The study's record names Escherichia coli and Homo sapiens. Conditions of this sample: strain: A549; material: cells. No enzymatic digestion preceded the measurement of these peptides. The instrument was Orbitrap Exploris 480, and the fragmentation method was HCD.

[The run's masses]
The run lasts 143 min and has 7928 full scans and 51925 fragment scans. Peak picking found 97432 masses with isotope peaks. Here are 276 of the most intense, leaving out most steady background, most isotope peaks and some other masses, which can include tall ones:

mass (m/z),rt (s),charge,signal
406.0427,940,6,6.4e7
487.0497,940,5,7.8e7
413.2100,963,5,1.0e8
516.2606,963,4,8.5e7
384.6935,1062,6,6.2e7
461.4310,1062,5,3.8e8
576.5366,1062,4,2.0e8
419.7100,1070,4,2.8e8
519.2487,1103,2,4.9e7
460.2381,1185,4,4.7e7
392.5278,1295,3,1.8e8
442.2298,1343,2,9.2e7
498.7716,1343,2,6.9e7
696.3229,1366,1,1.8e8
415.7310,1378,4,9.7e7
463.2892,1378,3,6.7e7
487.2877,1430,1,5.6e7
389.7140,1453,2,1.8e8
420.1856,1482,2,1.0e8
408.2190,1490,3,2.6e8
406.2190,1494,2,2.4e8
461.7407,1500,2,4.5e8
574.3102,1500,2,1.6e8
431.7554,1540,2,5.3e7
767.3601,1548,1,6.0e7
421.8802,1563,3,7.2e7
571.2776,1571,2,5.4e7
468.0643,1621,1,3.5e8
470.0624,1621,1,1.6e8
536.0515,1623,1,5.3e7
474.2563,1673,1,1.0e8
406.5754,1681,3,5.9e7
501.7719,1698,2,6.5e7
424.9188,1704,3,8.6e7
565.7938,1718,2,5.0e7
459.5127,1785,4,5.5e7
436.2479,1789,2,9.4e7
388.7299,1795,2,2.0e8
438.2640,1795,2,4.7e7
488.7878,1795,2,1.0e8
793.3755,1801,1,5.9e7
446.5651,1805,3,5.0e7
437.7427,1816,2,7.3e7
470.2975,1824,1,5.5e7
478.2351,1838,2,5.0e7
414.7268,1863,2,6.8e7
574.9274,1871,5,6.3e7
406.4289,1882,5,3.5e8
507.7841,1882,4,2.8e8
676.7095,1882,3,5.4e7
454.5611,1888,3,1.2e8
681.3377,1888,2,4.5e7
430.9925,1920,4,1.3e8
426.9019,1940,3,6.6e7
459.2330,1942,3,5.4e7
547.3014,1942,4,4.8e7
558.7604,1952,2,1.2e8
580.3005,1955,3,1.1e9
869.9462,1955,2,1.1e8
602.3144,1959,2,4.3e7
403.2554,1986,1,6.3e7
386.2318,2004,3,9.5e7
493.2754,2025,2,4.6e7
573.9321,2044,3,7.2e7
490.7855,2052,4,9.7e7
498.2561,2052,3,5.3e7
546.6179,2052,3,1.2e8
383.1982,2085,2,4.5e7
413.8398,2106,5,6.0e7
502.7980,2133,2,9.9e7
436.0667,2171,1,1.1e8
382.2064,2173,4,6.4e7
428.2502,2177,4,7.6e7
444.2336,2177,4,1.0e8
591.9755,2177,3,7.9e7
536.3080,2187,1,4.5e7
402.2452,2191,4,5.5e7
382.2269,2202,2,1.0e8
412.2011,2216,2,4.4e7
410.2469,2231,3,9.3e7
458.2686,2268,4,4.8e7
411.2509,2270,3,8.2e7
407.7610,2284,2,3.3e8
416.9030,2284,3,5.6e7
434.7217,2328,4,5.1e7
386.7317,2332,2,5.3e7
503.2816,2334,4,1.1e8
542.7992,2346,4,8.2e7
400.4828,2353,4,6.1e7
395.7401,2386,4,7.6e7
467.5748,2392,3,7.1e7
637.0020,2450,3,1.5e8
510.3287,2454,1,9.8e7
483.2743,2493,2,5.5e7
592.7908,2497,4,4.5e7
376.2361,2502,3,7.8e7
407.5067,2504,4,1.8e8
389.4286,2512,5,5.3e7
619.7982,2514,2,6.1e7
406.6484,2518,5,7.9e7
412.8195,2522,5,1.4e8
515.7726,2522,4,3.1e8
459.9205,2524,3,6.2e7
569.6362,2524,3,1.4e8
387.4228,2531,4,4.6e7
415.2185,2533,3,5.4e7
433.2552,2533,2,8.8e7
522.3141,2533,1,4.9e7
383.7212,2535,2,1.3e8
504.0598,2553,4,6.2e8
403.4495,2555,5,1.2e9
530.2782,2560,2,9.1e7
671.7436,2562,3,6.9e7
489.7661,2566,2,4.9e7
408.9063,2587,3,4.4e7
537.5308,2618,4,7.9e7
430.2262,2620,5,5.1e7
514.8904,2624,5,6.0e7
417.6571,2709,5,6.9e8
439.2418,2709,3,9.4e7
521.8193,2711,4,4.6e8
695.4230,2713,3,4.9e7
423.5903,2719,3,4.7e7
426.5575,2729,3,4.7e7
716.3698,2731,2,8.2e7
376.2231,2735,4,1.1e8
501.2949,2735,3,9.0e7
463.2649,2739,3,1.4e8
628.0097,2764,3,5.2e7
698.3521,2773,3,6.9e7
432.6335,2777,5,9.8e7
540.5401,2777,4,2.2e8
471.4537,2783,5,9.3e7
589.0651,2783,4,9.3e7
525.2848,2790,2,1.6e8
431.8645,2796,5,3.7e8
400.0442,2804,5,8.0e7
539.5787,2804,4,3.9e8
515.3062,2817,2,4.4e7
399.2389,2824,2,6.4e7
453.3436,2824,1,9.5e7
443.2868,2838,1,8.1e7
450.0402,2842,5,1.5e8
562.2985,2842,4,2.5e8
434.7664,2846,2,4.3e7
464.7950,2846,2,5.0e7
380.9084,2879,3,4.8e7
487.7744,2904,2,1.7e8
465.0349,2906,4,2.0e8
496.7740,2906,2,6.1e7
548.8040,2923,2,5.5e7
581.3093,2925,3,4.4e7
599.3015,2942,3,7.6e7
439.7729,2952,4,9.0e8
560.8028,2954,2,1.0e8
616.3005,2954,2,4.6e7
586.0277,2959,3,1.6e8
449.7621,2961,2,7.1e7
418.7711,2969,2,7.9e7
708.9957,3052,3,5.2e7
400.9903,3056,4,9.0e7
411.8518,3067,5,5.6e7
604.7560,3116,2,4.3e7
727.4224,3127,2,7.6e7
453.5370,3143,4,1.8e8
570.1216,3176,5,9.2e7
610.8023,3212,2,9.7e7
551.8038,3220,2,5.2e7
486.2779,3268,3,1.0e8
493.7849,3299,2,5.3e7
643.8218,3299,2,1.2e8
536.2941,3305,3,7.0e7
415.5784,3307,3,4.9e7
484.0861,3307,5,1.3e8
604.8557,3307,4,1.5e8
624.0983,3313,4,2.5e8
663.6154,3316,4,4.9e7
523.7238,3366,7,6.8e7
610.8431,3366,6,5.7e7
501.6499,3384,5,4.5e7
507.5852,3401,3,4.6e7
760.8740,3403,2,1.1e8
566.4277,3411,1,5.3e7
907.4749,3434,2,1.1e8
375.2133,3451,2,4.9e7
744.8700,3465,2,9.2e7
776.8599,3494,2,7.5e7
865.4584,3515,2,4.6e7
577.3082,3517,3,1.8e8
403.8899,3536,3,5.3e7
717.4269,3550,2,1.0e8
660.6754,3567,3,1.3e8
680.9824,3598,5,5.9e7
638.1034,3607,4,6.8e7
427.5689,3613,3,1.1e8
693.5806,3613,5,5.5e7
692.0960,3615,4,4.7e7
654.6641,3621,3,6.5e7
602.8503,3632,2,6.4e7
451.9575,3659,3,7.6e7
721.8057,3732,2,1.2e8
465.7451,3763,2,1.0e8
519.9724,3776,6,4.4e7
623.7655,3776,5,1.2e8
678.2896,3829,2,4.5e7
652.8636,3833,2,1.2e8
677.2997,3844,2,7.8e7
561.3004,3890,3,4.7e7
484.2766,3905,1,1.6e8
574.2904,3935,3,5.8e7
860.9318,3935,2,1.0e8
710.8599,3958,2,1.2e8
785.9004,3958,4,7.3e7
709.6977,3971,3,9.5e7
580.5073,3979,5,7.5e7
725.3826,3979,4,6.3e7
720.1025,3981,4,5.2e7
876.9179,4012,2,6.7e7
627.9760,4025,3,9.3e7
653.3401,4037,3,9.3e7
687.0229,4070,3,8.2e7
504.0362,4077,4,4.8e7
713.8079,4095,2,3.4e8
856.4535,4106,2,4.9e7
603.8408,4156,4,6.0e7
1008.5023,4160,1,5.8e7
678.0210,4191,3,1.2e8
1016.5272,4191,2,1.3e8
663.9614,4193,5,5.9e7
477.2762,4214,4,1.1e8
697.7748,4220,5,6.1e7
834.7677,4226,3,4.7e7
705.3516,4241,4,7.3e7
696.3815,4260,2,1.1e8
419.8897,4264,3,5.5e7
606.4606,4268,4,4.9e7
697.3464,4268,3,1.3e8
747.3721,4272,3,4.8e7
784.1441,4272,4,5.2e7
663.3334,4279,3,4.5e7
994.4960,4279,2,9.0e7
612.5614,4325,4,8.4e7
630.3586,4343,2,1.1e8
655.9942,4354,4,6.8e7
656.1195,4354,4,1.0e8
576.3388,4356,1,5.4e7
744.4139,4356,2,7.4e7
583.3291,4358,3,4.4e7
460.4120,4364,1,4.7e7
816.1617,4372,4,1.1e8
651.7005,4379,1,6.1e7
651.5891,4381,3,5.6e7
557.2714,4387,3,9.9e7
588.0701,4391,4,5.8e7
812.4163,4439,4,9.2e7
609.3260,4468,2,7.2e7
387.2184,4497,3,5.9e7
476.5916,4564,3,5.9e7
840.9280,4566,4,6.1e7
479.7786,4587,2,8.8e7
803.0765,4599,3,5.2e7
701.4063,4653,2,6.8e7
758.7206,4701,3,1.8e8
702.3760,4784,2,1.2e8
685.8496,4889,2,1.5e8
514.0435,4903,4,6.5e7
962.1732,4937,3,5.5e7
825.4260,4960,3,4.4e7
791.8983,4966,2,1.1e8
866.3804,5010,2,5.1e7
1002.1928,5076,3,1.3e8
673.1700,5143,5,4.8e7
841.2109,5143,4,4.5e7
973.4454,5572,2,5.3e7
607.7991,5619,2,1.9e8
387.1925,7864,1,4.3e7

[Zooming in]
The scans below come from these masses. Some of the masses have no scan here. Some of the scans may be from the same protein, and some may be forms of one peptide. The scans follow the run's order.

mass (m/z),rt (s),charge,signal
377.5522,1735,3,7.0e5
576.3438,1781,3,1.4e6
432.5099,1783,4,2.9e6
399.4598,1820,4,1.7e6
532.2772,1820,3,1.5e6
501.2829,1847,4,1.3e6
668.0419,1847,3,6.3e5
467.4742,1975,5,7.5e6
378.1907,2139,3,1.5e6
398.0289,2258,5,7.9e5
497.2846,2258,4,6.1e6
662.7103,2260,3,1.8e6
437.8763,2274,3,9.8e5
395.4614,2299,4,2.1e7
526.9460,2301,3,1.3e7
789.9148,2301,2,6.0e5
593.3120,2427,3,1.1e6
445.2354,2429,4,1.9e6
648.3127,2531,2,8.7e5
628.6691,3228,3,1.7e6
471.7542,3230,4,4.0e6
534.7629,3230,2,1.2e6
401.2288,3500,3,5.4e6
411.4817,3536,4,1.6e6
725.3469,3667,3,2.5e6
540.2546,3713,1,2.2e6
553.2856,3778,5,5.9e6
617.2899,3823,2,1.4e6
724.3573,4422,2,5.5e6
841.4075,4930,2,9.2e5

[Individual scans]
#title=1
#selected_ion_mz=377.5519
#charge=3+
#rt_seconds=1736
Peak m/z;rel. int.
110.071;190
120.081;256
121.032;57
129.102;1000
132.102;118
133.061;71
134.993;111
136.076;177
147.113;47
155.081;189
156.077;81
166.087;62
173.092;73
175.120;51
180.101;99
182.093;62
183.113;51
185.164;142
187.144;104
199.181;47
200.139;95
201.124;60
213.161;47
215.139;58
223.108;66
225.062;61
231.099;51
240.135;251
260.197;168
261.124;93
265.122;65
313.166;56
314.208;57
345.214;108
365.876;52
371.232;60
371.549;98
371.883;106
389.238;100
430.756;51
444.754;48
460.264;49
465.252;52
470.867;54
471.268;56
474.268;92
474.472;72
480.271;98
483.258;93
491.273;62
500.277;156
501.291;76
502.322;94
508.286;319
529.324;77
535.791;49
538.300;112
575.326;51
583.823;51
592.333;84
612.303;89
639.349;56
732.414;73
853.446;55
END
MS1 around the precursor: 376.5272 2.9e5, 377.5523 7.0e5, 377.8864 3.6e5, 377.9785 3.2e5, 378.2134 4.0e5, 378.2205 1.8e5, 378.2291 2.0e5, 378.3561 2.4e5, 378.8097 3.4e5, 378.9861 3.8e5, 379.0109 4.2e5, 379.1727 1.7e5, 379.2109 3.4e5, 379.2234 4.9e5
Ion assignments:
* 132.102 = y1 +L
* 260.197 = y2 +K
* 389.238 = y3 +E
* 502.322 = y4 +I
* 732.414 = y6 +TE
* 430.756 = y7^2+ +K
* 500.277 = b5
* 371.232 = y3-18
* 182.093 = b2-18
* 483.258 = b5-17
* 612.303 = b6-17
* 853.446 = b8-18
* 491.273 = b9-18^2+
* 371.549 = precursor-18^3+
* 371.883 = precursor-18^3+ isotope
Candidate peptides: {"QAAKTEIEKL": "firm, 99%"}
Source protein: Proteasome subunit alpha type-3 (PSMA3, P25788)

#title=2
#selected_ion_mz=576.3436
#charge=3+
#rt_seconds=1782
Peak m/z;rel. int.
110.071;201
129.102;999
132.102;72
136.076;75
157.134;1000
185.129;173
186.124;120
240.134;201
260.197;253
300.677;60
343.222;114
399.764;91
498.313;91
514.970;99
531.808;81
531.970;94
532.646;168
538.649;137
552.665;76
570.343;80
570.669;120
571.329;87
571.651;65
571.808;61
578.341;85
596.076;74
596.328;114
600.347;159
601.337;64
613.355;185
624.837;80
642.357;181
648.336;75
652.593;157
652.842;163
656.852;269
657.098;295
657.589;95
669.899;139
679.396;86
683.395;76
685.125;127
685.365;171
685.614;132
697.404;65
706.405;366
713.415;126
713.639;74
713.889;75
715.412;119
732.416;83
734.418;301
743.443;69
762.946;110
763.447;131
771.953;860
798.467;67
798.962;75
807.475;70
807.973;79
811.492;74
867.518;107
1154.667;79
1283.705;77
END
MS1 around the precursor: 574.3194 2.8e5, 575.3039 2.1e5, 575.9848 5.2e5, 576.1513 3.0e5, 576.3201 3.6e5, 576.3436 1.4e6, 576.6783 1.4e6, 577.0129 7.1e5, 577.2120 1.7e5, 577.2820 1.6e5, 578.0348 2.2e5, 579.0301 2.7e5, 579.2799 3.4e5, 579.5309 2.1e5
Relative to scan 1, the neutral mass is about 596.38 Da heavier. The peaks in common include scan 1's y1, y2 and y6.
Ion assignments:
* 132.102 = y1 +L
* 260.197 = y2 +K
* 732.416 = y6
* 679.396 = y12^2+
* 743.443 = y13^2+ +K
* 771.953 = y14^2+ +G
* 514.970 = y14^3+
* 552.665 = y15^3+ +I
* 185.129 = b2 +AI
* 867.518 = b9
* 498.313 = b10^2+ +K
* 613.355 = b12^2+ +TE
* 669.899 = b13^2+ +I
* 734.418 = b14^2+ +E
* 798.467 = b15^2+ +K
* 762.946 = y14-18^2+
* 763.447 = y14-17^2+
* 157.134 = a2
* 570.343 = precursor-18^3+
* 570.669 = precursor-17^3+
* 798.962 = b15^2+ isotope
Candidate peptides: {"AIGKARQAAKTEIEKL": "firm, 99%"}
Source protein: Proteasome subunit alpha type-3 (PSMA3, P25788)

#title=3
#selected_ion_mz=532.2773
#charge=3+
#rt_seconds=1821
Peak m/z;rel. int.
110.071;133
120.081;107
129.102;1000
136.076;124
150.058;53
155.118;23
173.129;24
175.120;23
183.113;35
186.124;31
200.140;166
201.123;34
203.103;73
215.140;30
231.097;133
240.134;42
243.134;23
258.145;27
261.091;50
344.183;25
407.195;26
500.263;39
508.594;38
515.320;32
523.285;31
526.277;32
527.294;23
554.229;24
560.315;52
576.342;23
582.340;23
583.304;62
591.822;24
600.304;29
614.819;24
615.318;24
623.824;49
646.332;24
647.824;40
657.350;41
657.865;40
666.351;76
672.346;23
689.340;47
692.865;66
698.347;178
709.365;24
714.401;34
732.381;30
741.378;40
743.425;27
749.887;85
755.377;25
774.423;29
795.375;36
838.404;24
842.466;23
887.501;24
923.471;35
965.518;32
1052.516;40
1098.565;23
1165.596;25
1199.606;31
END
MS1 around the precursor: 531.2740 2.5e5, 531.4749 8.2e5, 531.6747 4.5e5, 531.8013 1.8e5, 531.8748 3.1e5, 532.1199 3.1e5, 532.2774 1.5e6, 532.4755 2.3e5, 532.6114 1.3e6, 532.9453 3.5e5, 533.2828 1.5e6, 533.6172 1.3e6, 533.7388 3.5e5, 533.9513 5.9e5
Ion assignments:
* 150.058 = y1 +M
* 407.195 = y3 +KE
* 554.229 = y4 +M[+15.9949]
* 795.375 = y6 +LQ
* 923.471 = y7 +K
* 1052.516 = y8 +E
* 1165.596 = y9 +I
* 583.304 = y9^2+
* 647.824 = y10^2+ +E
* 698.347 = y11^2+ +T
* 200.140 = b2 +AK
* 261.091 = y2-18
* 666.351 = y11-64^2+
* 689.340 = y11-18^2+
* 183.113 = b2-17
* 526.277 = precursor-18^3+
* 344.183 = int. TEI
Candidate peptides: {"AKTEIEKLQM[+15.9949]KEM": "firm, 99%"}
Source protein: Proteasome subunit alpha type-3 (PSMA3, P25788)

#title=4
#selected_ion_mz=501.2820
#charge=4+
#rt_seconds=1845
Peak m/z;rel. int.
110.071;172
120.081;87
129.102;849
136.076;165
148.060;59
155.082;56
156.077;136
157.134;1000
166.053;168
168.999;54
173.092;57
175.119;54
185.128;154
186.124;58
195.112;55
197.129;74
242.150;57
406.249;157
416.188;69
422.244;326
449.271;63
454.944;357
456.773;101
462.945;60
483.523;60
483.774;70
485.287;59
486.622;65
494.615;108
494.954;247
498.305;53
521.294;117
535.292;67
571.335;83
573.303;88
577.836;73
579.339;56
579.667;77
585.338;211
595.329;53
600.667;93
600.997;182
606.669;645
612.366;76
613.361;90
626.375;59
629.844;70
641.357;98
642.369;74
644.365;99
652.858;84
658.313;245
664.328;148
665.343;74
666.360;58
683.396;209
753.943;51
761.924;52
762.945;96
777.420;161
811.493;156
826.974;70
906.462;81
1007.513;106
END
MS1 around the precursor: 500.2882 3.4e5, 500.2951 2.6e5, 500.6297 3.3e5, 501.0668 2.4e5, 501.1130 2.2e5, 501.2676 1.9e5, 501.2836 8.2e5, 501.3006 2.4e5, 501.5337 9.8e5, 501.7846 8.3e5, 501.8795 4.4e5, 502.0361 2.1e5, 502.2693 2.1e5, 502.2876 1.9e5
Against scan 2, this peptide measures about 275.09 Da heavier. Shared peaks include scan 2's b2, b10^2+ and b12^2+. Moved by the same mass, divided by the ion's charge: scan 2's y2 to 535.292 (y4 here), y6 to 1007.513 (y8 here), y14^3+ to 606.669 (y16^3+ here), y15^3+ to 644.365 (y17^3+ here).
Ion assignments:
* 166.053 = y1 +M[+15.9949]
* 535.292 = y4 +KLQ
* 664.328 = y5 +E
* 777.420 = y6 +I
* 906.462 = y7 +E
* 1007.513 = y8 +T
* 606.669 = y16^3+
* 644.365 = y17^3+ +I
* 483.523 = y17^4+
* 185.128 = b2 +AI
* 242.150 = b3 +G
* 498.305 = b10^2+
* 613.361 = b12^2+ +TE
* 157.134 = a2
* 485.287 = precursor-64^4+
* 483.774 = y17^4+ isotope
Candidate peptides: {"AIGKARQAAKTEIEKLQM[+15.9949]": "firm, 99%"}
Source protein: Proteasome subunit alpha type-3 (PSMA3, P25788)

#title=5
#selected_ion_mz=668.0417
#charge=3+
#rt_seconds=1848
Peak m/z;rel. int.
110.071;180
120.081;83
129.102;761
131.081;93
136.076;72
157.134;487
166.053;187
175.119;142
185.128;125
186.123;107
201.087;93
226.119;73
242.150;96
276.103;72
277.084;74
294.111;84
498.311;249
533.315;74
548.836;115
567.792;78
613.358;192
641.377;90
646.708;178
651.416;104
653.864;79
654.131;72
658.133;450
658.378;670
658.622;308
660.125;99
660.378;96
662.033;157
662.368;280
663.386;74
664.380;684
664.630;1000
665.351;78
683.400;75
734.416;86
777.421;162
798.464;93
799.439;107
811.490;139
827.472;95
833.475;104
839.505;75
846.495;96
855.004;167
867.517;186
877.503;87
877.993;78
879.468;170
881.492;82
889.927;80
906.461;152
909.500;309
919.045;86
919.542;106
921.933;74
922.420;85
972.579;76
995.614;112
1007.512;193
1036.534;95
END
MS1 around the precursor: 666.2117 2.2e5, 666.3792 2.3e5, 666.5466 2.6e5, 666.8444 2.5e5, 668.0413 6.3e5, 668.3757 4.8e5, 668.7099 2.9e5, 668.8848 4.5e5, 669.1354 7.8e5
The same neutral mass as scan 4, at another charge and at about the same time. Recurring here: scan 4's b2, b3, b10^2+, b12^2+, y1, y6, y7 and y8.
Ion assignments:
* 166.053 = y1 +M[+15.9949]
* 294.111 = y2 +Q
* 777.421 = y6
* 906.461 = y7 +E
* 1007.512 = y8 +T
* 909.500 = y16^2+
* 185.128 = b2 +AI
* 242.150 = b3 +G
* 867.517 = b9
* 995.614 = b10 +K
* 498.311 = b10^2+
* 548.836 = b11^2+ +T
* 613.358 = b12^2+ +E
* 734.416 = b14^2+ +IE
* 798.464 = b15^2+ +K
* 855.004 = b16^2+ +L
* 919.045 = b17^2+ +Q
* 276.103 = y2-18
* 277.084 = y2-17
* 877.503 = y16-64^2+
* 846.495 = b16-17^2+
* 157.134 = a2
* 646.708 = precursor-64^3+
* 662.033 = precursor-18^3+
* 662.368 = precursor-17^3+
* 919.542 = b17^2+ isotope
Candidate peptides: {"AIGKARQAAKTEIEKLQM[+15.9949]": "firm, 99%"}
Source protein: Proteasome subunit alpha type-3 (PSMA3, P25788)

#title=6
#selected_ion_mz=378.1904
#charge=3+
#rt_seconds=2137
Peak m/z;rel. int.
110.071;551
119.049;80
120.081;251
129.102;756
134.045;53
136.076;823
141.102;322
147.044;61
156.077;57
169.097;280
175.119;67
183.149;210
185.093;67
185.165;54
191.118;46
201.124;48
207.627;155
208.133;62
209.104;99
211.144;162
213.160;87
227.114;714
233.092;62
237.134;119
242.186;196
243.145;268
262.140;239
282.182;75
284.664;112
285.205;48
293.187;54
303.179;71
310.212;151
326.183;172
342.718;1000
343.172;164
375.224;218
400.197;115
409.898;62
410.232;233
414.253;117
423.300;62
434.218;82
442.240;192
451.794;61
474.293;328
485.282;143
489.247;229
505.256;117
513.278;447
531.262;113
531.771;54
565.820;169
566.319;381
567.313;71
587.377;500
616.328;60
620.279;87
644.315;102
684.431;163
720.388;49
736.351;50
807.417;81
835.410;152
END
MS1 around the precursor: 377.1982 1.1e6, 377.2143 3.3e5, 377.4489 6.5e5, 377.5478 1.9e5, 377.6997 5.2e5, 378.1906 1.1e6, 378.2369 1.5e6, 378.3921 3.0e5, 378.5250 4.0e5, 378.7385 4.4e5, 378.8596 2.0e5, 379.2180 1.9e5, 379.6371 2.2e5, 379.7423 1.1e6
Ion assignments:
* 227.114 = y2 +HA
* 326.183 = y3 +V
* 489.247 = y4 +Y
* 620.279 = y5 +M
* 531.262 = y9^2+
* 343.172 = b3 +ADR
* 442.240 = b4 +V
* 513.278 = b5 +A
* 644.315 = b6 +M
* 209.104 = y2-18
* 485.282 = a5
* 400.197 = int. YVH
* 110.071 = immonium H
* 136.076 = immonium Y
Candidate peptides: {"ADRVAMYVHA": "firm, 99%"}
Source protein: Proteasome subunit alpha type-3 (PSMA3, P25788)

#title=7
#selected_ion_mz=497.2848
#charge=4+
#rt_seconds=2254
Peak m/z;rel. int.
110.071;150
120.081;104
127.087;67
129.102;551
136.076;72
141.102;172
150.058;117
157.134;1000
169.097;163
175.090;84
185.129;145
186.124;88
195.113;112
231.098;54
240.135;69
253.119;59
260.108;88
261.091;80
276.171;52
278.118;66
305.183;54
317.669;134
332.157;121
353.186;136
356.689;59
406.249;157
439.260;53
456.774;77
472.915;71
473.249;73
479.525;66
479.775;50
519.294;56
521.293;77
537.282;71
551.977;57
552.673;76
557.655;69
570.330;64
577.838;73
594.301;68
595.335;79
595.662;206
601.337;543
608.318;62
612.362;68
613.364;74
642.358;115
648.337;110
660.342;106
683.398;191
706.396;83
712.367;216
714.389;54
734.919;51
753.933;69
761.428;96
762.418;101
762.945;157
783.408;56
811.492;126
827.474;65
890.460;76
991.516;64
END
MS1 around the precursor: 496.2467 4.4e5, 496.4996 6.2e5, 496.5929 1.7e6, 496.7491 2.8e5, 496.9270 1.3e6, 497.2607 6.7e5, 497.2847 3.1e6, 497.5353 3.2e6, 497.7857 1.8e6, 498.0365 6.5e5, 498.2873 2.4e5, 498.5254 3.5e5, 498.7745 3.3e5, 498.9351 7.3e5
Relative to scan 4, the neutral mass is about 15.99 Da lighter. Shared peaks include scan 4's b2 and b12^2+. Shifted by that mass: scan 4's y4 to 519.294, y5 to 648.337, y6 to 761.428, y7 to 890.460, y8 to 991.516.
Ion assignments:
* 150.058 = y1 +M
* 278.118 = y2 +Q
* 519.294 = y4 +KL
* 648.337 = y5 +E
* 761.428 = y6 +I
* 890.460 = y7 +E
* 991.516 = y8 +T
* 601.337 = y16^3+
* 479.525 = y17^4+ +I
* 185.129 = b2 +AI
* 613.364 = b12^2+
* 570.330 = b16^3+
* 260.108 = y2-18
* 261.091 = y2-17
* 157.134 = a2
* 479.775 = y17^4+ isotope
Candidate peptides: {"AIGKARQAAKTEIEKLQM": "good, 90%"}
Source protein: Proteasome subunit alpha type-3 (PSMA3, P25788)

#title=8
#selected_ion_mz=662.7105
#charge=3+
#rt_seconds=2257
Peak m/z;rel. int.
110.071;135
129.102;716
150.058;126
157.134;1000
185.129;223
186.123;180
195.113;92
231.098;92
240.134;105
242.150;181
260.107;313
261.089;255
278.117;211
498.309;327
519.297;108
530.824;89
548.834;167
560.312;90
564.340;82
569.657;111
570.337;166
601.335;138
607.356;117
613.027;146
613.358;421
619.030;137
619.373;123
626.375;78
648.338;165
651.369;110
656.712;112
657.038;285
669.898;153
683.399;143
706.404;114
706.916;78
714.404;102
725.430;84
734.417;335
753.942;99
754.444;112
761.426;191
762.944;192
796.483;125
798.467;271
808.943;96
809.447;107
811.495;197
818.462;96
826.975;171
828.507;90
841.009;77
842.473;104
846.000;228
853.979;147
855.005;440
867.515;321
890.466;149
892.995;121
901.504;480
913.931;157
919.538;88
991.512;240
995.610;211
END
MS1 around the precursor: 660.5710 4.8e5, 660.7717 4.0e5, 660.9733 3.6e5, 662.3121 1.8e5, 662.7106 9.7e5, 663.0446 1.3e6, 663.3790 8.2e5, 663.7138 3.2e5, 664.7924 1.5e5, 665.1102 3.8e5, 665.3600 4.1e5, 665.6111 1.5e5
Same neutral mass as scan 7, at another charge and at about the same time. The peaks in common include scan 7's y1, y2, y4, y5, y6, y7, y8 and y16^3+.
Ion assignments:
* 150.058 = y1 +M
* 278.117 = y2 +Q
* 519.297 = y4 +KL
* 648.338 = y5 +E
* 761.426 = y6 +I
* 890.466 = y7 +E
* 991.512 = y8 +T
* 560.312 = y9^2+ +K
* 808.943 = y14^2+
* 901.504 = y16^2+ +GK
* 601.335 = y16^3+
* 185.129 = b2 +AI
* 242.150 = b3 +G
* 796.483 = b8
* 867.515 = b9 +A
* 995.610 = b10 +K
* 498.309 = b10^2+
* 548.834 = b11^2+ +T
* 613.358 = b12^2+ +E
* 669.898 = b13^2+ +I
* 734.417 = b14^2+ +E
* 798.467 = b15^2+ +K
* 855.005 = b16^2+ +L
* 260.107 = y2-18
* 261.089 = y2-17
* 892.995 = y16-17^2+
* 846.000 = b16-18^2+
* 157.134 = a2
* 656.712 = precursor-18^3+
* 657.038 = precursor-17^3+
* 186.123 = int. GK
* 231.098 = int. TE
* 809.447 = y14^2+ isotope
Candidate peptides: {"AIGKARQAAKTEIEKLQM": "firm, 99%"}
Source protein: Proteasome subunit alpha type-3 (PSMA3, P25788)

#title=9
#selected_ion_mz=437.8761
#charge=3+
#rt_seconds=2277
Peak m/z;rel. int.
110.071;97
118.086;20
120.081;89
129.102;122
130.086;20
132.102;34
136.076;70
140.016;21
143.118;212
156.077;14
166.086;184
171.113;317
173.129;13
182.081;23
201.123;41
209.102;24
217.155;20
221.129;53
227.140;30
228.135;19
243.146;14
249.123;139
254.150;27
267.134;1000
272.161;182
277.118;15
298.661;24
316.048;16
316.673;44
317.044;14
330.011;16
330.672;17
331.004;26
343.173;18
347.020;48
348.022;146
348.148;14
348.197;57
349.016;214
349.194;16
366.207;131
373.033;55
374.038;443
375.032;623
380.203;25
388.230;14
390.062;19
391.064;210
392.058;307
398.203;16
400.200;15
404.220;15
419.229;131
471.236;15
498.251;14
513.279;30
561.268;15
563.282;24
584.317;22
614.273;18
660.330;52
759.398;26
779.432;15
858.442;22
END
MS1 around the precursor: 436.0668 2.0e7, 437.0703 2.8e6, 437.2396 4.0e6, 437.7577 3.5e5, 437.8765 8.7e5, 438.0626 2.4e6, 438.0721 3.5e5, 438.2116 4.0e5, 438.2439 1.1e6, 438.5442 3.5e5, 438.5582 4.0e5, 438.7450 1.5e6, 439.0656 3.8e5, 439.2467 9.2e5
Ion assignments:
* 182.081 = y1 +Y
* 563.282 = y9^2+
* 343.173 = b3 +ADR
* 513.279 = b5 +VA
* 471.236 = y4-18
* 858.442 = b8-64
* 110.071 = immonium H
* 136.076 = immonium Y
Candidate peptides: {"ADRVAM[+15.9949]YVHAY": "good, 90%"}
Source protein: Proteasome subunit alpha type-3 (PSMA3, P25788)

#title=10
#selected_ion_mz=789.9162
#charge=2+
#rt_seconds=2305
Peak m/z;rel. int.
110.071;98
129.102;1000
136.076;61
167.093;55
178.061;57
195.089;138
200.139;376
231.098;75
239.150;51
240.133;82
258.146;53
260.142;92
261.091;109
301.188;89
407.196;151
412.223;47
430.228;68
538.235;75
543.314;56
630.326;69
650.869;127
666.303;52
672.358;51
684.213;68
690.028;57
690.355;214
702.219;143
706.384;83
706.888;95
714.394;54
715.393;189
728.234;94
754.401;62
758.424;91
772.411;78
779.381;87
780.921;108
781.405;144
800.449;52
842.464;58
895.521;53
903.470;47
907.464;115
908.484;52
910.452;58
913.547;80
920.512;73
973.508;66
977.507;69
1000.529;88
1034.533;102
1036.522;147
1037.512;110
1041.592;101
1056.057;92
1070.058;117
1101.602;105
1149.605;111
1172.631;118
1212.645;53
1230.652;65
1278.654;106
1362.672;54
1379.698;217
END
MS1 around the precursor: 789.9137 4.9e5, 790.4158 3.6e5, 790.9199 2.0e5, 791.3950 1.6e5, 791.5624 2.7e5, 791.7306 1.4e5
Compared with scan 3, this peptide measures about 15.99 Da lighter. The peaks in common include scan 3's b2 and y3. Moved by the same mass: scan 3's y4 to 538.235, y6 to 779.381, y7 to 907.464, y8 to 1036.522, y9 to 1149.605.
Ion assignments:
* 407.196 = y3 +KEM
* 538.235 = y4 +M
* 666.303 = y5 +Q
* 779.381 = y6 +L
* 907.464 = y7 +K
* 1036.522 = y8 +E
* 1149.605 = y9 +I
* 1278.654 = y10 +E
* 1379.698 = y11 +T
* 690.355 = y11^2+
* 754.401 = y12^2+ +K
* 200.139 = b2 +AK
* 301.188 = b3 +T
* 430.228 = b4 +E
* 543.314 = b5 +I
* 672.358 = b6 +E
* 800.449 = b7 +K
* 913.547 = b8 +L
* 1041.592 = b9 +Q
* 1172.631 = b10 +M
* 650.869 = b11^2+ +K
* 715.393 = b12^2+ +E
* 261.091 = y2-18
* 1362.672 = y11-17
* 412.223 = b4-18
* 895.521 = b8-18
* 706.384 = b12-18^2+
* 706.888 = b12-17^2+
* 780.921 = precursor-18^2+
* 781.405 = precursor-17^2+
* 231.098 = int. TE
* 240.133 = int. EK-18
* 258.146 = int. EK
* 260.142 = int. MK
Candidate peptides: {"AKTEIEKLQMKEM": "firm, 99%"}
Source protein: Proteasome subunit alpha type-3 (PSMA3, P25788)

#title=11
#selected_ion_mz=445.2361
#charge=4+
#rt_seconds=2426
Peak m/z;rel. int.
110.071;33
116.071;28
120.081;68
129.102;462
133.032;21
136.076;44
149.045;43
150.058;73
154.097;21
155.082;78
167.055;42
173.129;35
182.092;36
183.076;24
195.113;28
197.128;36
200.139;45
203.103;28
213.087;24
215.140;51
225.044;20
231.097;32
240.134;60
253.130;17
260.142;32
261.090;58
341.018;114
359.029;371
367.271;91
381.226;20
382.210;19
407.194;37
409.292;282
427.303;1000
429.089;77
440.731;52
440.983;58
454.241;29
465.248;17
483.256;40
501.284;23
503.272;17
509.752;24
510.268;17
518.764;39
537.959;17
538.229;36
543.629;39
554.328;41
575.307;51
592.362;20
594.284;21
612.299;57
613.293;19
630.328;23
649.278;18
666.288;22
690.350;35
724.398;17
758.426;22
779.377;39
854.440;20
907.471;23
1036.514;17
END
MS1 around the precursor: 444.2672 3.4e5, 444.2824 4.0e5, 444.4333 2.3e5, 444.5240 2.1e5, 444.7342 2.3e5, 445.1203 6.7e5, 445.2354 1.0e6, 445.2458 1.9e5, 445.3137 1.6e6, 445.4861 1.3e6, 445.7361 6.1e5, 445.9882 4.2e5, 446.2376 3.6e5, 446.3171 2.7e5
Relative to scan 10, the neutral mass is about 199.10 Da heavier. Recurring here: scan 10's y3, y4, y5, y6, y7, y8 and y11^2+.
Ion assignments:
* 150.058 = y1 +M
* 407.194 = y3 +KE
* 538.229 = y4 +M
* 666.288 = y5 +Q
* 779.377 = y6 +L
* 907.471 = y7 +K
* 454.241 = y7^2+
* 1036.514 = y8 +E
* 518.764 = y8^2+
* 575.307 = y9^2+ +I
* 690.350 = y11^2+ +TE
* 503.272 = y12^3+ +K
* 543.629 = b14^3+
* 261.090 = y2-18
* 649.278 = y5-17
* 509.752 = y8-18^2+
* 182.092 = b2-18
* 183.076 = b2-17
* 253.130 = b3-18
* 381.226 = b4-18
* 382.210 = b4-17
* 483.256 = b5-17
* 612.299 = b6-17
* 724.398 = b7-18
* 854.440 = b8-17
* 440.731 = precursor-18^4+
* 440.983 = precursor-17^4+
* 501.284 = int. KLQM
Candidate peptides: {"QAAKTEIEKLQMKEM": "firm, 99%"}
Source protein: Proteasome subunit alpha type-3 (PSMA3, P25788)

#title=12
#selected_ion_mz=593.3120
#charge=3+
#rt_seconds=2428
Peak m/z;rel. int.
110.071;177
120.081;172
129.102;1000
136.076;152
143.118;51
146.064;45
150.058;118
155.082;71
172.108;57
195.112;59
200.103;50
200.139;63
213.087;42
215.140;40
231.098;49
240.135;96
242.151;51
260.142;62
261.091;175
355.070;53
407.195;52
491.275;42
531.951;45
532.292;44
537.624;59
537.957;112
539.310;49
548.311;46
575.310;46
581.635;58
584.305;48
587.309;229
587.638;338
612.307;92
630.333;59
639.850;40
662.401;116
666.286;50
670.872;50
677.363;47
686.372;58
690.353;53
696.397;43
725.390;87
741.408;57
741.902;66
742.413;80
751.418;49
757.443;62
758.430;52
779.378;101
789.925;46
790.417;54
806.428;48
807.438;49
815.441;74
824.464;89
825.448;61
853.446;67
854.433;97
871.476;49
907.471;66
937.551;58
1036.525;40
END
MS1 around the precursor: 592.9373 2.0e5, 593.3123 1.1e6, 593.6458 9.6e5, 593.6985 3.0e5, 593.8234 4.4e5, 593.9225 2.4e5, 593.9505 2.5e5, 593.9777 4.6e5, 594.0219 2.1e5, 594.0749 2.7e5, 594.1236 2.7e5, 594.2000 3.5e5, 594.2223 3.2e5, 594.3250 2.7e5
The same neutral mass as scan 11, in a different charge state and at about the same time. The peaks in common include scan 11's y1, y3, y5, y6, y7, y8, y9^2+ and y11^2+.
Ion assignments:
* 150.058 = y1 +M
* 407.195 = y3 +KE
* 666.286 = y5 +QM
* 779.378 = y6 +L
* 907.471 = y7 +K
* 1036.525 = y8 +E
* 575.310 = y9^2+ +I
* 690.353 = y11^2+ +TE
* 789.925 = y13^2+ +AK
* 825.448 = y14^2+ +A
* 200.103 = b2 +QA
* 742.413 = b7
* 686.372 = b12^2+
* 261.091 = y2-18
* 612.307 = b6-17
* 725.390 = b7-17
* 853.446 = b8-18
* 854.433 = b8-17
* 491.275 = b9-18^2+
* 548.311 = b10-17^2+
* 677.363 = b12-18^2+
* 741.408 = b13-18^2+
* 741.902 = b13-17^2+
* 806.428 = b14-17^2+
* 172.108 = a2
* 587.309 = precursor-18^3+
* 587.638 = precursor-17^3+
Candidate peptides: {"QAAKTEIEKLQMKEM": "firm, 99%"}
Source protein: Proteasome subunit alpha type-3 (PSMA3, P25788)

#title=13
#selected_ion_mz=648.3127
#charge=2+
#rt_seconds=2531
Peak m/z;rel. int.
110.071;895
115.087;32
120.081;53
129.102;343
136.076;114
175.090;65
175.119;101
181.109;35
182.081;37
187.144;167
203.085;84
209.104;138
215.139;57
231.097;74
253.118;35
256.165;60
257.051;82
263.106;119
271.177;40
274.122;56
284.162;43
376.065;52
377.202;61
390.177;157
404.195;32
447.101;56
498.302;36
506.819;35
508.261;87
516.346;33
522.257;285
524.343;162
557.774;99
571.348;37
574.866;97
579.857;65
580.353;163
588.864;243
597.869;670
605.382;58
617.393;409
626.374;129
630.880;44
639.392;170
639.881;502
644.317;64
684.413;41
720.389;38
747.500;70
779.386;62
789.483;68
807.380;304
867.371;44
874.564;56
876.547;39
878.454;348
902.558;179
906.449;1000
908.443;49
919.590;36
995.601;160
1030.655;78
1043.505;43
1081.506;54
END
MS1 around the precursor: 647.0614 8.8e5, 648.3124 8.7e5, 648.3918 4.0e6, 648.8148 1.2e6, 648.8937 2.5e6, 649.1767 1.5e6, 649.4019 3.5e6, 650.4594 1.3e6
Ion assignments:
* 182.081 = y1 +Y
* 253.118 = y2 +A
* 390.177 = y3 +H
* 644.317 = b6
* 807.380 = b7 +Y
* 404.195 = b7^2+
* 906.449 = b8 +V
* 1043.505 = b9 +H
* 522.257 = b9^2+
* 557.774 = b10^2+ +A
* 779.386 = a7
* 878.454 = a8
* 110.071 = immonium H
* 136.076 = immonium Y
Candidate peptides: {"ADRVAMYVHAY": "firm, 98%"}
Source protein: Proteasome subunit alpha type-3 (PSMA3, P25788)

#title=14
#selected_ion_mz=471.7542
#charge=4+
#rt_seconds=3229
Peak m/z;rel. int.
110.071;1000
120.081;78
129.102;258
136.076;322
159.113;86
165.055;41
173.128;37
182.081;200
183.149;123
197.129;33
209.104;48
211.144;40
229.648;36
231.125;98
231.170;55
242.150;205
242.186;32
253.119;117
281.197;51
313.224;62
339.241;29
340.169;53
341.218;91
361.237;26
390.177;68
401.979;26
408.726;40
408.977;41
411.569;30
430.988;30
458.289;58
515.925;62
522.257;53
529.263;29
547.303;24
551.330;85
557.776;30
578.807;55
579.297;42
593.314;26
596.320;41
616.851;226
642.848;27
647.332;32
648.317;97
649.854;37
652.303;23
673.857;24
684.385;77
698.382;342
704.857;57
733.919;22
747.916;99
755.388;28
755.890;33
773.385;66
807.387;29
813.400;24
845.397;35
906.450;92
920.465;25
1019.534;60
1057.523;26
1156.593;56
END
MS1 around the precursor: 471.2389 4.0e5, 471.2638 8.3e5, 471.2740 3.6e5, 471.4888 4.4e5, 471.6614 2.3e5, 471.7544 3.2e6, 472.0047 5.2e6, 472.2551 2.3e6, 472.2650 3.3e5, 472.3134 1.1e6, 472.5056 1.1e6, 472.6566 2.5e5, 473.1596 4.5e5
Compared with scan 13, this peptide measures about 588.38 Da heavier. The peaks in common include that scan's y1, y2 and y3. Shifted by that mass, divided by the ion's charge: that scan's b7^2+ to 698.382 (b12^2+ here).
Ion assignments:
* 182.081 = y1 +Y
* 253.119 = y2 +A
* 390.177 = y3 +H
* 652.303 = y5 +YV
* 648.317 = y11^2+
* 704.857 = y12^2+ +L
* 773.385 = y13^2+ +H
* 515.925 = y13^3+
* 596.320 = y15^3+ +LK
* 211.144 = b2 +PL
* 339.241 = b3 +K
* 551.330 = b10^2+
* 616.851 = b11^2+ +M
* 411.569 = b11^3+
* 698.382 = b12^2+ +Y
* 747.916 = b13^2+ +V
* 458.289 = b4-18
* 229.648 = b4-18^2+
* 183.149 = a2
* 209.104 = int. HA
* 242.186 = int. LK
* 110.071 = immonium H
* 136.076 = immonium Y
Candidate peptides: {"PLKHLADRVAMYVHAY": "firm, 99%"}
Source protein: Proteasome subunit alpha type-3 (PSMA3, P25788)

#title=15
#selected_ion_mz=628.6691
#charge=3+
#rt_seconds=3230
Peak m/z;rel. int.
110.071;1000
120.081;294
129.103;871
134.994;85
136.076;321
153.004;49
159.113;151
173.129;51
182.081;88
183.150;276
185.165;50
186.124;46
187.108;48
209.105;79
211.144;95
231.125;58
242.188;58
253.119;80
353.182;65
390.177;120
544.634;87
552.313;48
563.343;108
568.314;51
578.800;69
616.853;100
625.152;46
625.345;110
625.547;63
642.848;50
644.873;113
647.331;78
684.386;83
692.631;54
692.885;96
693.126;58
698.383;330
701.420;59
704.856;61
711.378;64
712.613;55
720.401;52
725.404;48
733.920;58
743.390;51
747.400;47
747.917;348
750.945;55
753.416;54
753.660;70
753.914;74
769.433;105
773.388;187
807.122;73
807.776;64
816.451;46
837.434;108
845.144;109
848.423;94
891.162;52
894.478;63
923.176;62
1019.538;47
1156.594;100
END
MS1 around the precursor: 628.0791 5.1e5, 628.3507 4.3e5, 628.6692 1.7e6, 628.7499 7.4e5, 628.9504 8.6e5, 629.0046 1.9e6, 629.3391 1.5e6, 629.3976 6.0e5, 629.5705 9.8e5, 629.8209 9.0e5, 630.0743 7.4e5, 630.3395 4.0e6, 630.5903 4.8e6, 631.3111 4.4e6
The same neutral mass as scan 14, at another charge and at about the same time. Recurring here: that scan's b11^2+, b12^2+, b13^2+, y1, y2, y3, y12^2+ and y13^2+.
Ion assignments:
* 182.081 = y1 +Y
* 253.119 = y2 +A
* 390.177 = y3 +H
* 704.856 = y12^2+
* 773.388 = y13^2+ +H
* 837.434 = y14^2+ +K
* 211.144 = b2 +PL
* 616.853 = b11^2+
* 698.383 = b12^2+ +Y
* 747.917 = b13^2+ +V
* 816.451 = b14^2+ +H
* 183.150 = a2
* 209.105 = int. HA
* 242.188 = int. LK
* 110.071 = immonium H
* 136.076 = immonium Y
Candidate peptides: {"PLKHLADRVAMYVHAY": "firm, 99%"}
Source protein: Proteasome subunit alpha type-3 (PSMA3, P25788)

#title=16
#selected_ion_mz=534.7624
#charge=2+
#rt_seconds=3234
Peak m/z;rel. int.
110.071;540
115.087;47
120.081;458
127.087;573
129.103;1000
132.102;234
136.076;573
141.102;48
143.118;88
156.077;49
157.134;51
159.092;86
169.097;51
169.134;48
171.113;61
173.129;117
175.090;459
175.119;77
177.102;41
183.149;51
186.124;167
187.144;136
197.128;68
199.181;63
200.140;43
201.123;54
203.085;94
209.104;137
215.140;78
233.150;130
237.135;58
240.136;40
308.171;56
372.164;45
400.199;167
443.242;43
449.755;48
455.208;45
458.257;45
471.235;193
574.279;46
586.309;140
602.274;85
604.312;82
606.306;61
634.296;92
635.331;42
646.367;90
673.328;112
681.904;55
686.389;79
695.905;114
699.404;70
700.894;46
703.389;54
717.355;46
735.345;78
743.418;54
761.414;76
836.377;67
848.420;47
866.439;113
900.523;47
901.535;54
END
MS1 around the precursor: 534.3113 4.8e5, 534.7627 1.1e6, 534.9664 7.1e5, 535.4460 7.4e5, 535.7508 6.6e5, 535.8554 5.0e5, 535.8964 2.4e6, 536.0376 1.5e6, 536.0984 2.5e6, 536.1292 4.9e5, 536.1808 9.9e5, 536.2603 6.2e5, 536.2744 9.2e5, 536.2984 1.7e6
Ion assignments:
* 132.102 = y1 +L
* 233.150 = y2 +T
* 604.312 = y5 +HAY
* 866.439 = y7 +YV
* 203.085 = b2 +AM
* 602.274 = b5 +YVH
* 836.377 = b7 +AY
* 215.140 = y2-18
* 848.420 = y7-18
* 175.090 = a2
* 574.279 = a5
* 308.171 = int. VHA
* 372.164 = int. HAY
* 400.199 = int. YVH
* 471.235 = int. YVHA
* 110.071 = immonium H
* 136.076 = immonium Y
Candidate peptides: {"AMYVHAYTL": "firm, 99%"}
Source protein: Proteasome subunit alpha type-3 (PSMA3, P25788)

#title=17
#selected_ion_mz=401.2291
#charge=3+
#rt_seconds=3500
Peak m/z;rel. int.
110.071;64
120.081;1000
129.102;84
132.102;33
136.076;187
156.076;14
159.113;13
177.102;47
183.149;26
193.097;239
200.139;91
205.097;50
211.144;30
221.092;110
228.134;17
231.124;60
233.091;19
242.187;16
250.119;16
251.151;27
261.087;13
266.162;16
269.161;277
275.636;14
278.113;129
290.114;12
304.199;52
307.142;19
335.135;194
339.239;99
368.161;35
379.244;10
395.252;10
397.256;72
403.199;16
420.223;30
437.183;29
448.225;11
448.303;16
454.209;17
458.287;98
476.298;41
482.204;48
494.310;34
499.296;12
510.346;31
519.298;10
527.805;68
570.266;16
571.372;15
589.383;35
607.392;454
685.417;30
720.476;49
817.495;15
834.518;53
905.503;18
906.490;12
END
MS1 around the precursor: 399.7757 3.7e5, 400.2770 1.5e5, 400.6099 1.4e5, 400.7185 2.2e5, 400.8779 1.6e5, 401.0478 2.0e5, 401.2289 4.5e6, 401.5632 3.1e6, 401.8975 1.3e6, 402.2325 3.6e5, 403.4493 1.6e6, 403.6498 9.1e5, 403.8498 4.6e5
Ion assignments:
* 132.102 = y1 +L
* 269.161 = y2 +H
* 397.256 = y3 +K
* 607.392 = y5 +PL
* 304.199 = y5^2+
* 720.476 = y6 +I
* 834.518 = y7 +N
* 499.296 = y8^2+ +Y
* 527.805 = y9^2+ +G
* 205.097 = b2 +FG
* 368.161 = b3 +Y
* 482.204 = b4 +N
* 251.151 = y2-18
* 379.244 = y3-18
* 817.495 = y7-17
* 177.102 = a2
* 454.209 = a4
* 183.149 = int. IP-28
* 193.097 = int. GY-28
* 200.139 = int. NI-28
* 211.144 = int. IP
* 221.092 = int. GY
* 228.134 = int. NI
* 242.187 = int. LK
* 250.119 = int. YN-28
* 266.162 = int. KH
* 278.113 = int. YN
* 335.135 = int. GYN
* 339.239 = int. PLK
* 476.298 = int. PLKH
* 110.071 = immonium H
* 120.081 = immonium F
* 136.076 = immonium Y
Candidate peptides: {"FGYNIPLKHL": "firm, 99%"}
Source protein: Proteasome subunit alpha type-3 (PSMA3, P25788)

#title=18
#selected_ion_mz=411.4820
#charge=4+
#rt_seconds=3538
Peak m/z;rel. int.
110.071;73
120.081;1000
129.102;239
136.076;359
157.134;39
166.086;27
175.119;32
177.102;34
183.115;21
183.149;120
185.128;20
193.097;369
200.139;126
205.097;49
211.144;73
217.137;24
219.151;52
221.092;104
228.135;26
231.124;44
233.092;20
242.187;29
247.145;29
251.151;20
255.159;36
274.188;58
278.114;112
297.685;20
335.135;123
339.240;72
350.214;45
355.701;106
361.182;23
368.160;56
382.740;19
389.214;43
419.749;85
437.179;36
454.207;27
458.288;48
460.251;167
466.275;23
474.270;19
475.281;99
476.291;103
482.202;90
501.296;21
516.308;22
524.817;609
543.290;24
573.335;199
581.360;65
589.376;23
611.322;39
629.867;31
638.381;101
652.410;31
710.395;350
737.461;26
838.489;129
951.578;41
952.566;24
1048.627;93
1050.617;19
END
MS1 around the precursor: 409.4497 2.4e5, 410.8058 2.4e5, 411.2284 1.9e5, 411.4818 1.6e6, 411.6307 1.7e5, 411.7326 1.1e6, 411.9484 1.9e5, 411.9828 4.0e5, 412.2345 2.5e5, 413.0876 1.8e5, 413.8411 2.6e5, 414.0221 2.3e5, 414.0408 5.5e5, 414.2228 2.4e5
Relative to scan 17, this peptide measures about 441.23 Da heavier. Recurring here: that scan's b2, b3 and b4. Shifted by that mass, divided by the ion's charge: that scan's y1 to 573.335 (y5 here), y2 to 710.395 (y6 here), y3 to 838.489 (y7 here), y5 to 1048.627 (y9 here), y5^2+ to 524.817 (y9^2+ here).
Ion assignments:
* 274.188 = y2 +RV
* 389.214 = y3 +D
* 460.251 = y4 +A
* 573.335 = y5 +L
* 710.395 = y6 +H
* 355.701 = y6^2+
* 838.489 = y7 +K
* 419.749 = y7^2+
* 951.578 = y8 +L
* 476.291 = y8^2+
* 1048.627 = y9 +P
* 524.817 = y9^2+
* 350.214 = y9^3+
* 581.360 = y10^2+ +I
* 638.381 = y11^2+ +N
* 205.097 = b2 +FG
* 368.160 = b3 +Y
* 482.202 = b4 +N
* 516.308 = y9-17^2+
* 629.867 = y11-17^2+
* 177.102 = a2
* 454.207 = a4
* 157.134 = int. LA-28
* 183.149 = int. IP-28
* 185.128 = int. LA
* 193.097 = int. GY-28
* 200.139 = int. NI-28
* 211.144 = int. IP
* 221.092 = int. GY
* 228.135 = int. NI
* 242.187 = int. LK
* 251.151 = int. HL
* 278.114 = int. YN
* 335.135 = int. GYN
* 339.240 = int. PLK
* 110.071 = immonium H
* 120.081 = immonium F
* 136.076 = immonium Y
Candidate peptides: {"FGYNIPLKHLADRV": "firm, 99%"}
Source protein: Proteasome subunit alpha type-3 (PSMA3, P25788)

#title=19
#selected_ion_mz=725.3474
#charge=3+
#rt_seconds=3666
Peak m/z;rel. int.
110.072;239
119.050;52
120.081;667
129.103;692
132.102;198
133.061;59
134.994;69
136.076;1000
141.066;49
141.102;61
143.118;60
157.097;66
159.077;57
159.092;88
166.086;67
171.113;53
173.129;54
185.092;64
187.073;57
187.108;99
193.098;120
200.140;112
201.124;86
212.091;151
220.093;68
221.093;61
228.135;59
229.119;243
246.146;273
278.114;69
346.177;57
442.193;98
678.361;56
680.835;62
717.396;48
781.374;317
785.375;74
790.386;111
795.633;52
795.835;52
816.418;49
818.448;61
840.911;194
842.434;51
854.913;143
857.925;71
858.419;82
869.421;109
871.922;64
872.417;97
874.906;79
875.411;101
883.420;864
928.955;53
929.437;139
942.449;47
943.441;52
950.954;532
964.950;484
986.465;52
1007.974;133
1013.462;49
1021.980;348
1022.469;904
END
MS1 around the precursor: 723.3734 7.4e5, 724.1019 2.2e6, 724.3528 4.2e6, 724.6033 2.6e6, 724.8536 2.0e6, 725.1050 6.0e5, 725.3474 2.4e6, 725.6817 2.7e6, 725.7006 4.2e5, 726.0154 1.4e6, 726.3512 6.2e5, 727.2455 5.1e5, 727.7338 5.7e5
Ion assignments:
* 132.102 = y1 +I
* 246.146 = y2 +N
* 187.073 = b2 +AD
* 785.375 = b7
* 943.441 = b9 +AS
* 680.835 = b12^2+ +NFR
* 781.374 = b14^2+ +SN
* 854.913 = b15^2+ +F
* 883.420 = b16^2+ +G
* 964.950 = b17^2+ +Y
* 1021.980 = b18^2+ +N
* 228.135 = y2-18
* 229.119 = y2-17
* 929.437 = y16-17^2+
* 874.906 = b16-17^2+
* 1013.462 = b18-17^2+
* 159.077 = a2
* 193.098 = int. GY-28
* 221.093 = int. GY
* 278.114 = int. YN
* 120.081 = immonium F
* 136.076 = immonium Y
* 875.411 = b16-17^2+ isotope
Candidate peptides: {"ADIAREEASNFRSNFGYNI": "firm, 99%"}
Source protein: Proteasome subunit alpha type-3 (PSMA3, P25788)

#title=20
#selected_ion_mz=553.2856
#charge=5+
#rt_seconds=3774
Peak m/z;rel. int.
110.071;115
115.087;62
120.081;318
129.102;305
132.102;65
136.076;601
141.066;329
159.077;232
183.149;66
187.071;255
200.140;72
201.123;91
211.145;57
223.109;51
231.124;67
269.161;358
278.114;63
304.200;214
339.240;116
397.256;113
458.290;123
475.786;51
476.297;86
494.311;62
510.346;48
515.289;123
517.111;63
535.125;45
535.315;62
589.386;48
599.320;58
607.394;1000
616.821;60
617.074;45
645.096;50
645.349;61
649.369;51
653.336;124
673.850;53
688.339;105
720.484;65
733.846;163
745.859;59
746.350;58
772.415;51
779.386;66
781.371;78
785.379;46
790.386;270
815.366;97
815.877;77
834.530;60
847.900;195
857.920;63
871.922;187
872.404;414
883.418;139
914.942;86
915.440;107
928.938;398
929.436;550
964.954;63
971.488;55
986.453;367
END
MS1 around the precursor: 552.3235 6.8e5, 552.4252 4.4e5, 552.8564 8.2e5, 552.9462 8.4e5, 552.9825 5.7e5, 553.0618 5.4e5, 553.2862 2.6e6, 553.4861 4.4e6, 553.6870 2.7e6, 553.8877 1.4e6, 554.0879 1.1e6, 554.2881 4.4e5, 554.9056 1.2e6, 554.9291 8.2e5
Relative to scan 19, the neutral mass is about 588.37 Da heavier. The peaks in common include that scan's b2, b7, b14^2+, b16^2+, b17^2+ and y1. Moved by the same mass: scan 19's y2 to 834.530 (y7 here).
Ion assignments:
* 132.102 = y1 +L
* 269.161 = y2 +H
* 397.256 = y3 +K
* 510.346 = y4 +L
* 607.394 = y5 +P
* 304.200 = y5^2+
* 720.484 = y6 +I
* 834.530 = y7 +N
* 187.071 = b2 +AD
* 785.379 = b7
* 781.371 = b14^2+
* 883.418 = b16^2+ +FG
* 964.954 = b17^2+ +Y
* 159.077 = a2
* 339.240 = int. PLK
* 476.297 = int. PLKH
* 110.071 = immonium H
* 120.081 = immonium F
* 136.076 = immonium Y
Candidate peptides: {"ADIAREEASNFRSNFGYNIPLKHL": "good, 90%"}
Source protein: Proteasome subunit alpha type-3 (PSMA3, P25788)

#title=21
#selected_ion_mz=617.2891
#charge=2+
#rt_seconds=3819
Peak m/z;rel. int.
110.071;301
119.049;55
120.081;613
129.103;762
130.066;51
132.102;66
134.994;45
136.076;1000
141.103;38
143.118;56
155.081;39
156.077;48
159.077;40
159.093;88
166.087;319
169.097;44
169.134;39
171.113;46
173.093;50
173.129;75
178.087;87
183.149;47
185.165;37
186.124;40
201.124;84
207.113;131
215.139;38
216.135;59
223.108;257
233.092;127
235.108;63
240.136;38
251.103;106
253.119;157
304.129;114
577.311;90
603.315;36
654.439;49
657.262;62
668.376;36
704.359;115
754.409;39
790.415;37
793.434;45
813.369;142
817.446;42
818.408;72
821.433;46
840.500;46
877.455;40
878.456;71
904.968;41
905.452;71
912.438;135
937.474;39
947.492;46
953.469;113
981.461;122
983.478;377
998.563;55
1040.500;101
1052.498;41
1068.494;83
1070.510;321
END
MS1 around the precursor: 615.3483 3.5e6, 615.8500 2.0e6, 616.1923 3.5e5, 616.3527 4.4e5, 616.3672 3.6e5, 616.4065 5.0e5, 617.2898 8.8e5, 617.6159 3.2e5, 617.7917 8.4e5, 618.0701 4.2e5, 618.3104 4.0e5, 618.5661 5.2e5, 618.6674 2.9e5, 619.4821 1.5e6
Ion assignments:
* 166.087 = y1 +F
* 253.119 = y2 +S
* 813.369 = y7
* 912.438 = y8 +V
* 983.478 = y9 +A
* 1070.510 = y10 +S
* 251.103 = b2 +YS
* 577.311 = b5 +AVR
* 821.433 = b7 +PF
* 878.456 = b8 +G
* 981.461 = b9 +C
* 1068.494 = b10 +S
* 235.108 = y2-18
* 1052.498 = y10-18
* 233.092 = b2-18
* 304.129 = b3-18
* 223.108 = a2
* 793.434 = a7
* 953.469 = a9
* 1040.500 = a10
* 143.118 = int. AV-28
* 159.077 = int. SA
* 171.113 = int. AV
* 120.081 = immonium F
* 136.076 = immonium Y
Candidate peptides: {"YSAVRPFGCSF": "firm, 99%"}
Source protein: Proteasome subunit alpha type-3 (PSMA3, P25788)

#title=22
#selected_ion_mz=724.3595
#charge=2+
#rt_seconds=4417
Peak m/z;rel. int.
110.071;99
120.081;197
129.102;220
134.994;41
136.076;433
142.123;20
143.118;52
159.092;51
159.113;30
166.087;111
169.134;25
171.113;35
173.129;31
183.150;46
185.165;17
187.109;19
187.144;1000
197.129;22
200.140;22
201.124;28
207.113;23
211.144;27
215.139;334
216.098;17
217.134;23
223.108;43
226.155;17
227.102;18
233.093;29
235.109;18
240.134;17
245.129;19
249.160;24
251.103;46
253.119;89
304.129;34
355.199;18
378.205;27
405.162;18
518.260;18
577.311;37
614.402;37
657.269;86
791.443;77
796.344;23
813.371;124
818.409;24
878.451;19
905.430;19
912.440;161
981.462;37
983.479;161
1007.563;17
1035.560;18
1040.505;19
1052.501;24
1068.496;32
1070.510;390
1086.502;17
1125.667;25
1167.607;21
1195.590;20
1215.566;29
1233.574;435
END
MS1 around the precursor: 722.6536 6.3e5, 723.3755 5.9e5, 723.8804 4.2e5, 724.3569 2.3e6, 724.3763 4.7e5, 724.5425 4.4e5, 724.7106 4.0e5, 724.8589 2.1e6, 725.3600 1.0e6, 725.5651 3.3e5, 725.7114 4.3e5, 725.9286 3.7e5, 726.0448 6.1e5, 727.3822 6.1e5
Compared with scan 21, this peptide measures about 214.14 Da heavier. Shared peaks include scan 21's y1, y2, y7, y8, y9 and y10. Shifted by that mass: scan 21's b5 to 791.443 (b7 here), b7 to 1035.560 (b9 here), b9 to 1195.590 (b11 here).
Ion assignments:
* 166.087 = y1 +F
* 253.119 = y2 +S
* 657.269 = y6
* 813.371 = y7 +R
* 912.440 = y8 +V
* 983.479 = y9 +A
* 1070.510 = y10 +S
* 1233.574 = y11 +Y
* 215.139 = b2 +TL
* 378.205 = b3 +Y
* 791.443 = b7
* 1035.560 = b9 +PF
* 1195.590 = b11 +GC
* 235.109 = y2-18
* 796.344 = y7-17
* 1052.501 = y10-18
* 1215.566 = y11-18
* 197.129 = b2-18
* 518.260 = b5-18
* 187.144 = a2
* 1007.563 = a9
* 1167.607 = a11
* 143.118 = int. AV-28
* 171.113 = int. AV
* 217.134 = int. PF-28
* 223.108 = int. YS-28
* 233.093 = int. YS-18
* 245.129 = int. PF
* 251.103 = int. YS
* 405.162 = int. PFGC
* 120.081 = immonium F
* 136.076 = immonium Y
Candidate peptides: {"TLYSAVRPFGCSF": "good, 90%"}
Source protein: Proteasome subunit alpha type-3 (PSMA3, P25788)

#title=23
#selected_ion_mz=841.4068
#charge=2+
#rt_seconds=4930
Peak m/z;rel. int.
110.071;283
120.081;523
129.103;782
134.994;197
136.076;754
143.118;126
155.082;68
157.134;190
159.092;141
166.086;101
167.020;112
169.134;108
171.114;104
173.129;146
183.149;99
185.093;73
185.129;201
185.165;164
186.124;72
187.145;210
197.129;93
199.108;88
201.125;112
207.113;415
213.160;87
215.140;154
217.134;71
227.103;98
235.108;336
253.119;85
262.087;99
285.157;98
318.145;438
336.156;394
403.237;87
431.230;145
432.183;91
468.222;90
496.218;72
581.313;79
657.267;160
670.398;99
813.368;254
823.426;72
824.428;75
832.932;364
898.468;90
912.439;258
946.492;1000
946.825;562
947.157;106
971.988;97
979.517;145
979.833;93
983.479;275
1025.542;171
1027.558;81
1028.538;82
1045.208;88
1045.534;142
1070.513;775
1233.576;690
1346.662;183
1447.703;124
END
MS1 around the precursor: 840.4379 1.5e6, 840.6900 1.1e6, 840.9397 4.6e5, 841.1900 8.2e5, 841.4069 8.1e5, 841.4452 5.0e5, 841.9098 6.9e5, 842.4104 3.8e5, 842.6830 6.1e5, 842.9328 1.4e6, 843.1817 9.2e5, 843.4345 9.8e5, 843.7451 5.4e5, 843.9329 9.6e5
Relative to scan 22, this peptide measures about 234.09 Da heavier. Recurring here: that scan's y1, y2, y6, y7, y8, y9, y10 and y11. Moved by the same mass: that scan's b7 to 1025.542 (b9 here).
Ion assignments:
* 166.086 = y1 +F
* 253.119 = y2 +S
* 657.267 = y6
* 813.368 = y7 +R
* 912.439 = y8 +V
* 983.479 = y9 +A
* 1070.513 = y10 +S
* 1233.576 = y11 +Y
* 1346.662 = y12 +L
* 1447.703 = y13 +T
* 235.108 = b2 +AY
* 336.156 = b3 +T
* 1025.542 = b9
* 318.145 = b3-18
* 431.230 = b4-18
* 207.113 = a2
* 143.118 = int. AV-28
* 171.114 = int. AV
* 187.145 = int. TL-28
* 197.129 = int. TL-18
* 215.140 = int. TL
* 120.081 = immonium F
* 136.076 = immonium Y
Candidate peptides: {"AYTLYSAVRPFGCSF": "firm, 99%"}
Source protein: Proteasome subunit alpha type-3 (PSMA3, P25788)

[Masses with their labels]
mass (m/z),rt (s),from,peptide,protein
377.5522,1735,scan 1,QAAKTEIEKL,PSMA3
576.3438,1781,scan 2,AIGKARQAAKTEIEKL,PSMA3
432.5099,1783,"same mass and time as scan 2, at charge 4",AIGKARQAAKTEIEKL,PSMA3
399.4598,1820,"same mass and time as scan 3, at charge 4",AKTEIEKLQM[+15.9949]KEM,PSMA3
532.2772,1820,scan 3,AKTEIEKLQM[+15.9949]KEM,PSMA3
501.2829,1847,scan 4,AIGKARQAAKTEIEKLQM[+15.9949],PSMA3
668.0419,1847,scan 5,AIGKARQAAKTEIEKLQM[+15.9949],PSMA3
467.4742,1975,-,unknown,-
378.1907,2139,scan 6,ADRVAMYVHA,PSMA3
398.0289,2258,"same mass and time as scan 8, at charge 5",AIGKARQAAKTEIEKLQM,PSMA3
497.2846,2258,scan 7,AIGKARQAAKTEIEKLQM,PSMA3
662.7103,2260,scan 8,AIGKARQAAKTEIEKLQM,PSMA3
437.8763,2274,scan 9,ADRVAM[+15.9949]YVHAY,PSMA3
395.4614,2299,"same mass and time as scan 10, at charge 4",AKTEIEKLQMKEM,PSMA3
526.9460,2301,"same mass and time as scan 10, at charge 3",AKTEIEKLQMKEM,PSMA3
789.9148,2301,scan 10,AKTEIEKLQMKEM,PSMA3
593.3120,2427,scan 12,QAAKTEIEKLQMKEM,PSMA3
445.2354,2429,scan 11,QAAKTEIEKLQMKEM,PSMA3
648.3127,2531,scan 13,ADRVAMYVHAY,PSMA3
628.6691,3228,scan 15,PLKHLADRVAMYVHAY,PSMA3
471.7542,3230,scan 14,PLKHLADRVAMYVHAY,PSMA3
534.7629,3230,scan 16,AMYVHAYTL,PSMA3
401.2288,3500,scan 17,FGYNIPLKHL,PSMA3
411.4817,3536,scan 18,FGYNIPLKHLADRV,PSMA3
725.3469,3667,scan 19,ADIAREEASNFRSNFGYNI,PSMA3
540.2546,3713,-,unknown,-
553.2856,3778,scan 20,ADIAREEASNFRSNFGYNIPLKHL,PSMA3
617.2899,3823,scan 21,YSAVRPFGCSF,PSMA3
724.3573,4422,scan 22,TLYSAVRPFGCSF,PSMA3
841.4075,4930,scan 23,AYTLYSAVRPFGCSF,PSMA3

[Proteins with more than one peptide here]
- Scans 1, 2, 3, 4, 5, 6, 7, 8, 9, 10, 11, 12, 13, 14, 15, 16, 17, 18, 19, 20, 21, 22 and 23: 16 peptides of Proteasome subunit alpha type-3 (PSMA3, P25788). These scans cover residues 89-136 and 165-185 of its 255 residues.